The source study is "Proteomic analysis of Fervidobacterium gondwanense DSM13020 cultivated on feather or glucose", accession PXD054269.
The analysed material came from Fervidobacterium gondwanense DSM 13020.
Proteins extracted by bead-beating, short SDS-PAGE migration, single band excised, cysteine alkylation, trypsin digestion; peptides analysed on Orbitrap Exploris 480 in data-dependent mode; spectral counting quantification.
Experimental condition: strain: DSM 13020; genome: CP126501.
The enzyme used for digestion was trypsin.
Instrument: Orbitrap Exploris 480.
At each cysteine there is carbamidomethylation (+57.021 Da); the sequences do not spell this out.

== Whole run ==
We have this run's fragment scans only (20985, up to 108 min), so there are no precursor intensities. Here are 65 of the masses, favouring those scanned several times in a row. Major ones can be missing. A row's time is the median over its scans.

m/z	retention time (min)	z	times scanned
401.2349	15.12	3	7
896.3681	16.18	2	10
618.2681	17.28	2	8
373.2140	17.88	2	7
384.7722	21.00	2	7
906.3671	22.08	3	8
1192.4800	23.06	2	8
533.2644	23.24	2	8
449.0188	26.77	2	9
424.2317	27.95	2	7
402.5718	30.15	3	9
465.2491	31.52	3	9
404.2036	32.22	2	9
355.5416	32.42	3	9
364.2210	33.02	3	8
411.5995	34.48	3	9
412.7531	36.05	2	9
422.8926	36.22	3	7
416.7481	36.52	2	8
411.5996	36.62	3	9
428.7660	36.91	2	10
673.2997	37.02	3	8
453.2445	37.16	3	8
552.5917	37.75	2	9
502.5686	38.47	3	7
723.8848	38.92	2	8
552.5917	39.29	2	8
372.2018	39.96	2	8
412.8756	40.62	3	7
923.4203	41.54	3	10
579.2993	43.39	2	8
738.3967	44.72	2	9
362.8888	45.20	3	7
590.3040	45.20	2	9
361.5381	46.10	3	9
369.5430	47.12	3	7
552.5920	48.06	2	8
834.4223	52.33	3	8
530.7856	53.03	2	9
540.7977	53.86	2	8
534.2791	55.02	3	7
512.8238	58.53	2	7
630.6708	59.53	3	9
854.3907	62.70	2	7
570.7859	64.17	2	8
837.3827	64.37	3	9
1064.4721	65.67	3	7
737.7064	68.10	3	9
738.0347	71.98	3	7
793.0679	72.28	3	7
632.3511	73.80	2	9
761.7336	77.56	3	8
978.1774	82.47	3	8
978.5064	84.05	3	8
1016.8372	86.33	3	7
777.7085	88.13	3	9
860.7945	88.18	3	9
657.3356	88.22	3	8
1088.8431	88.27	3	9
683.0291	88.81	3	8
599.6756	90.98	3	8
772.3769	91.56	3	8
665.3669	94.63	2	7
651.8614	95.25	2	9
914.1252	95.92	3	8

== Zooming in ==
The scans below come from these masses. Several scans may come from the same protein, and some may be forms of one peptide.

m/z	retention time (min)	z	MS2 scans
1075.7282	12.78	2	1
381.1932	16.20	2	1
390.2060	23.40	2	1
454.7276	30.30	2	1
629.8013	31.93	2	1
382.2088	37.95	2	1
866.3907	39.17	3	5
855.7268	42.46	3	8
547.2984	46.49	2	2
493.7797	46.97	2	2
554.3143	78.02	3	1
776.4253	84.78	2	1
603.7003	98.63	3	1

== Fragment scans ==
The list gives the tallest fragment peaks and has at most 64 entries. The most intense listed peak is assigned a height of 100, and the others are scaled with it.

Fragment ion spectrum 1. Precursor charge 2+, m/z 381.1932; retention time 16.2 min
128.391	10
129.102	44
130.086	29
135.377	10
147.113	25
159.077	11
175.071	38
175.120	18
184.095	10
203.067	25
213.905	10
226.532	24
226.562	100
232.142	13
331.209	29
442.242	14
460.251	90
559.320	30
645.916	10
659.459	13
Annotated peaks:
mz,ion
175.120,y(1)+
232.142,y(2)+
331.209,y(3)+
460.251,y(4)+
559.320,y(5)+
203.067,b(2)+
442.242,y(4)-H2O+
175.071,a(2)+
Putative peptide: DSVEVGR (99%)
Protein: Monosaccharide ABC transporter substrate-binding protein, CUT2 family (SAMN02745226_00333, A0A1M7RY77)

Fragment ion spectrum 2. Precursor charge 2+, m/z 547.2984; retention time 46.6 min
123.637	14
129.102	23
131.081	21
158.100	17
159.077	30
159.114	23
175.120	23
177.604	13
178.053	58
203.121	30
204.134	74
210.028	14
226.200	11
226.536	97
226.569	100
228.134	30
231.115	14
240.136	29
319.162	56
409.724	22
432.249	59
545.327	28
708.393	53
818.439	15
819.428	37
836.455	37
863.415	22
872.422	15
Annotated peaks:
mz,ion
204.134,y(2)+
319.162,y(3)+
432.249,y(4)+
545.327,y(5)+
708.393,y(6)+
836.455,y(7)+
159.077,b(2)+
129.102,y(1)-H2O+
818.439,y(7)-H2O+
819.428,y(7)-NH3+
409.724,y(7)-H2O++
240.136,b(3)-H2O+
131.081,a(2)+
228.134,internal VQ
Putative peptide: ASVQYIIDGK (99%)
Protein: Monosaccharide ABC transporter substrate-binding protein, CUT2 family (SAMN02745226_00333, A0A1M7RY77)

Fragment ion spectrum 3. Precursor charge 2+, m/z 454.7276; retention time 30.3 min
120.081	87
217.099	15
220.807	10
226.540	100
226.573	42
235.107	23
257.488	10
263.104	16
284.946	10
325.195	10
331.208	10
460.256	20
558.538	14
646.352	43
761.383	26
Annotated peaks:
mz,ion
331.208,y(3)+
460.256,y(4)+
646.352,y(6)+
761.383,y(7)+
263.104,b(2)+
235.107,a(2)+
120.081,immonium F
Putative peptide: FDSVEVGR (99%)
Protein: Monosaccharide ABC transporter substrate-binding protein, CUT2 family (SAMN02745226_00333, A0A1M7RY77)

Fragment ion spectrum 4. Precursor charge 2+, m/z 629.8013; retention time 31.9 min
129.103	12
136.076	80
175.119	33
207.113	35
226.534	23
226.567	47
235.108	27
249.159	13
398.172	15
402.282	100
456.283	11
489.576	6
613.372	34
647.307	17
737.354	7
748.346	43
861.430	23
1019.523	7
Annotated peaks:
mz,ion
647.307,y(6)+
748.346,y(7)+
861.430,y(8)+
235.108,b(2)+
398.172,b(3)+
129.103,y(1)-H2O+
207.113,a(2)+
136.076,immonium Y
Putative peptide: AYYITGQDAEK (90%)
Protein: Monosaccharide ABC transporter substrate-binding protein, CUT2 family (SAMN02745226_00333, A0A1M7RY77)

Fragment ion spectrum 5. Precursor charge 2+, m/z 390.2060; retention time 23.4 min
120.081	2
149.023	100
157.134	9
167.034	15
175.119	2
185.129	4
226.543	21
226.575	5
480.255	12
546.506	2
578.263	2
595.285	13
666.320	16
Annotated peaks:
mz,ion
175.119,y(1)+
480.255,y(4)+
595.285,y(5)+
666.320,y(6)+
185.129,b(2)+
578.263,y(5)-NH3+
157.134,a(2)+
120.081,immonium F
Putative peptide: IADGTFR (99%)
Protein: Monosaccharide ABC transporter substrate-binding protein, CUT2 family (SAMN02745226_00333, A0A1M7RY77)

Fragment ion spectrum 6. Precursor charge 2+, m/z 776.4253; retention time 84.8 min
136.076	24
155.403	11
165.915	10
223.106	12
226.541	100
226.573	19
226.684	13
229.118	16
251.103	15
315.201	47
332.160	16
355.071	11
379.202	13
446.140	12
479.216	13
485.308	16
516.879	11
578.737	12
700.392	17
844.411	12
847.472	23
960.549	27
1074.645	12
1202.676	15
Annotated peaks:
mz,ion
315.201,y(3)+
485.308,y(5)+
700.392,y(7)+
847.472,y(8)+
960.549,y(9)+
1202.676,y(11)+
251.103,b(2)+
479.216,b(4)+
332.160,b(3)-H2O+
223.106,a(2)+
229.118,internal VE
136.076,immonium Y
Putative peptide: YSVEILFSQGLPAK (99%)
Protein: Monosaccharide ABC transporter substrate-binding protein, CUT2 family (SAMN02745226_00333, A0A1M7RY77)

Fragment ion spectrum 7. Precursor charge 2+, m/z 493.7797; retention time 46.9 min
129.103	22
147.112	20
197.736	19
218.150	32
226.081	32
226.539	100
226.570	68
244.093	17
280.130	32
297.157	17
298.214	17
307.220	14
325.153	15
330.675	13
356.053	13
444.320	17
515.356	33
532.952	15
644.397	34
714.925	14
Annotated peaks:
mz,ion
147.112,y(1)+
218.150,y(2)+
444.320,y(4)+
515.356,y(5)+
644.397,y(6)+
244.093,b(2)+
129.103,y(1)-H2O+
226.081,b(2)-H2O+
325.153,b(3)-H2O+
298.214,internal ALI
Putative peptide: ENVEALIAK (99%)
Protein: Monosaccharide ABC transporter substrate-binding protein, CUT2 family (SAMN02745226_00333, A0A1M7RY77)

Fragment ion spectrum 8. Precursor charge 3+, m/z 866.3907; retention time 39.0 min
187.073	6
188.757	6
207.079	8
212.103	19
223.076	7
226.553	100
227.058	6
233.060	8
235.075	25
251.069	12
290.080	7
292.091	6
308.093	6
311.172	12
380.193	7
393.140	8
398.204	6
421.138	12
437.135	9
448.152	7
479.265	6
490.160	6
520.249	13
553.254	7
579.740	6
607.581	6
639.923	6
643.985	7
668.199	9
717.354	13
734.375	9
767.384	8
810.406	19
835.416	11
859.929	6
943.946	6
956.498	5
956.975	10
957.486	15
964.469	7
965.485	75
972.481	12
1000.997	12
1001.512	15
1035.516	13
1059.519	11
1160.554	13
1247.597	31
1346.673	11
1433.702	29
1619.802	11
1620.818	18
Annotated peaks:
mz,ion
520.249,y(6)+
734.375,y(8)+
835.416,y(9)+
972.481,y(10)+
1059.519,y(11)+
1160.554,y(12)+
1247.597,y(13)+
1346.673,y(14)+
1433.702,y(15)+
717.354,y(15)++
1619.802,y(17)+
810.406,y(17)++
859.929,y(18)++
965.485,y(20)++
1000.997,y(21)++
251.069,b(2)+
308.093,b(3)+
437.135,b(4)+
668.199,b(6)+
956.498,y(20)-H2O++
956.975,y(20)-NH3++
233.060,b(2)-H2O+
290.080,b(3)-H2O+
223.076,a(2)+
187.073,internal GE
212.103,internal PN
311.172,internal PNV
398.204,internal PNVS
1620.818,y(17)+ 13C
Putative peptide: M[Dioxidation]SGECAPNVSVSVSTSHTTISGGGSR (85%)

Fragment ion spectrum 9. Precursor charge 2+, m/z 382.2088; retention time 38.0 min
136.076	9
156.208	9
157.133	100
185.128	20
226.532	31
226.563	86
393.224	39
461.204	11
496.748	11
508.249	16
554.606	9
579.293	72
Annotated peaks:
mz,ion
393.224,y(3)+
508.249,y(4)+
579.293,y(5)+
185.128,b(2)+
157.133,a(2)+
Putative peptide: AIADAFR (95%)
Protein: Monosaccharide ABC transporter substrate-binding protein, CUT2 family (SAMN02745226_00333, A0A1M7RY77)

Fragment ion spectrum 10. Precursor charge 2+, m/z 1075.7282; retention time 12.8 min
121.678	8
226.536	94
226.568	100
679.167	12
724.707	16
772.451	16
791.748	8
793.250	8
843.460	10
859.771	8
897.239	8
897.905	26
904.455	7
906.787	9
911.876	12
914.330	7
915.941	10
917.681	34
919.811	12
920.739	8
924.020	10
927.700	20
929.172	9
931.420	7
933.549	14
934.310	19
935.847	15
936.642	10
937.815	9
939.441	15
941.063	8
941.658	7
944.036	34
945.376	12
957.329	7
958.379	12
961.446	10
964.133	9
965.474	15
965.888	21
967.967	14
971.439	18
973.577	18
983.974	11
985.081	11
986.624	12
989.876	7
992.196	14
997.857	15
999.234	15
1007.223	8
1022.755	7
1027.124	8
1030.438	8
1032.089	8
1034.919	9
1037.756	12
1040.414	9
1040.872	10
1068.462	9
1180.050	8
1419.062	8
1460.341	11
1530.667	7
Annotated peaks: no assignments
Putative peptide: no confident match

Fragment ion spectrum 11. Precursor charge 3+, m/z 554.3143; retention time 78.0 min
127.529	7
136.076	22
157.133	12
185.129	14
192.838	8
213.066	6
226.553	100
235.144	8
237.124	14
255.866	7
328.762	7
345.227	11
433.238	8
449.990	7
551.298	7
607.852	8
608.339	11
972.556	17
Annotated peaks:
mz,ion
345.227,y(3)+
972.556,y(9)+
551.298,y(10)++
607.852,y(11)++
185.129,b(2)+
157.133,a(2)+
136.076,immonium Y
Putative peptide: IAYVLEAEKLADAVR (90%)
Protein: Aminotransferase (SAMN02745226_02009, A0A1M7TI21)

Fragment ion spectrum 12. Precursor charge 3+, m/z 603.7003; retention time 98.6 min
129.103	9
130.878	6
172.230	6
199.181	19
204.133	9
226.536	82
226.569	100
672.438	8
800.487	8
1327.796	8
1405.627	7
Annotated peaks:
mz,ion
204.133,y(2)+
672.438,y(6)+
800.487,y(7)+
129.103,y(1)-H2O+
199.181,a(2)+
Putative peptide: LLVKDAINAAQLLIEGK (60%)
Protein: Monosaccharide ABC transporter substrate-binding protein, CUT2 family (SAMN02745226_00333, A0A1M7RY77), if the peptide is right

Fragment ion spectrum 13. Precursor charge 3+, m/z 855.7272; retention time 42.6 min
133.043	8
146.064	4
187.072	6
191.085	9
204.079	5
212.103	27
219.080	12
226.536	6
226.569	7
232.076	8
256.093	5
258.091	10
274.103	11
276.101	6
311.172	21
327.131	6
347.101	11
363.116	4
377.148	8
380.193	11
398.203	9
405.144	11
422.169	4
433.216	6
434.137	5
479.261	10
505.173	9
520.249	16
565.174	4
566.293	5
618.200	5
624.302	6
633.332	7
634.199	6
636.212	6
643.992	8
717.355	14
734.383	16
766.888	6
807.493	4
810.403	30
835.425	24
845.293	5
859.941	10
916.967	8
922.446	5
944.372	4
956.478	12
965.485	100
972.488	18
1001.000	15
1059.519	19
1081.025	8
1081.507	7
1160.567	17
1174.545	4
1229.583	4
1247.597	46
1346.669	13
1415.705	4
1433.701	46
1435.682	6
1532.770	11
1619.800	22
Compared with scan 8, the neutral mass is about 31.99 Da lighter. The peaks in common include scan 8's y(14)+, y(15)+, y(15)++, y(17)+, y(17)++, y(18)++, y(20)++ and y(21)++. Shifted by that mass: that scan's b(2)+ to 219.080, b(3)+ to 276.101, b(4)+ to 405.144, b(6)+ to 636.212.
Annotated peaks:
mz,ion
433.216,y(5)+
520.249,y(6)+
633.332,y(7)+
734.383,y(8)+
835.425,y(9)+
972.488,y(10)+
1059.519,y(11)+
1160.567,y(12)+
1247.597,y(13)+
624.302,y(13)++
1346.669,y(14)+
1433.701,y(15)+
717.355,y(15)++
1532.770,y(16)+
766.888,y(16)++
1619.800,y(17)+
810.403,y(17)++
859.941,y(18)++
916.967,y(19)++
965.485,y(20)++
1001.000,y(21)++
1081.025,y(22)++
219.080,b(2)+
276.101,b(3)+
405.144,b(4)+
565.174,b(5)+
636.212,b(6)+
1229.583,y(13)-H2O+
956.478,y(20)-H2O++
258.091,b(3)-H2O+
618.200,b(6)-H2O+
191.085,a(2)+
377.148,a(4)+
187.072,internal GE
204.079,internal CA-CO
212.103,internal PN
232.076,internal CA
256.093,internal SGE-H2O
274.103,internal SGE
311.172,internal PNV
347.101,internal GEC
398.203,internal PNVS
434.137,internal SGEC
133.043,immonium C(cam)
Putative peptide: MSGECAPNVSVSVSTSHTTISGGGSR (99%)

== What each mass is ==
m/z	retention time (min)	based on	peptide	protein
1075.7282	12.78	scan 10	not assigned	-
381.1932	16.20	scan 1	DSVEVGR	Monosaccharide ABC transporter substrate-binding protein, CUT2 family (A0A1M7RY77)
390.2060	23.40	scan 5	IADGTFR	Monosaccharide ABC transporter substrate-binding protein, CUT2 family (A0A1M7RY77)
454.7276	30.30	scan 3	FDSVEVGR	Monosaccharide ABC transporter substrate-binding protein, CUT2 family (A0A1M7RY77)
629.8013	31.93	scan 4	AYYITGQDAEK	Monosaccharide ABC transporter substrate-binding protein, CUT2 family (A0A1M7RY77)
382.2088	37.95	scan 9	AIADAFR	Monosaccharide ABC transporter substrate-binding protein, CUT2 family (A0A1M7RY77)
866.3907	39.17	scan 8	M[Dioxidation]SGECAPNVSVSVSTSHTTISGGGSR	-
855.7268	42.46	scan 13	MSGECAPNVSVSVSTSHTTISGGGSR	-
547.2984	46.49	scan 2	ASVQYIIDGK	Monosaccharide ABC transporter substrate-binding protein, CUT2 family (A0A1M7RY77)
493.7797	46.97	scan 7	ENVEALIAK	Monosaccharide ABC transporter substrate-binding protein, CUT2 family (A0A1M7RY77)
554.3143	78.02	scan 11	IAYVLEAEKLADAVR	Aminotransferase (A0A1M7TI21)
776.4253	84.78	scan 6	YSVEILFSQGLPAK	Monosaccharide ABC transporter substrate-binding protein, CUT2 family (A0A1M7RY77)
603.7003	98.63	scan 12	LLVKDAINAAQLLIEGK (uncertain)	Monosaccharide ABC transporter substrate-binding protein, CUT2 family (A0A1M7RY77), if the peptide is right

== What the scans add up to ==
- Scans 1, 2, 3, 4, 5, 6, 7 and 9: 8 peptides of Monosaccharide ABC transporter substrate-binding protein, CUT2 family (SAMN02745226_00333, A0A1M7RY77). These scans cover residues 53-66, 69-77, 125-132, 178-184, 252-258 and 265-285 of its 359 residues. Scan 12 may belong here too.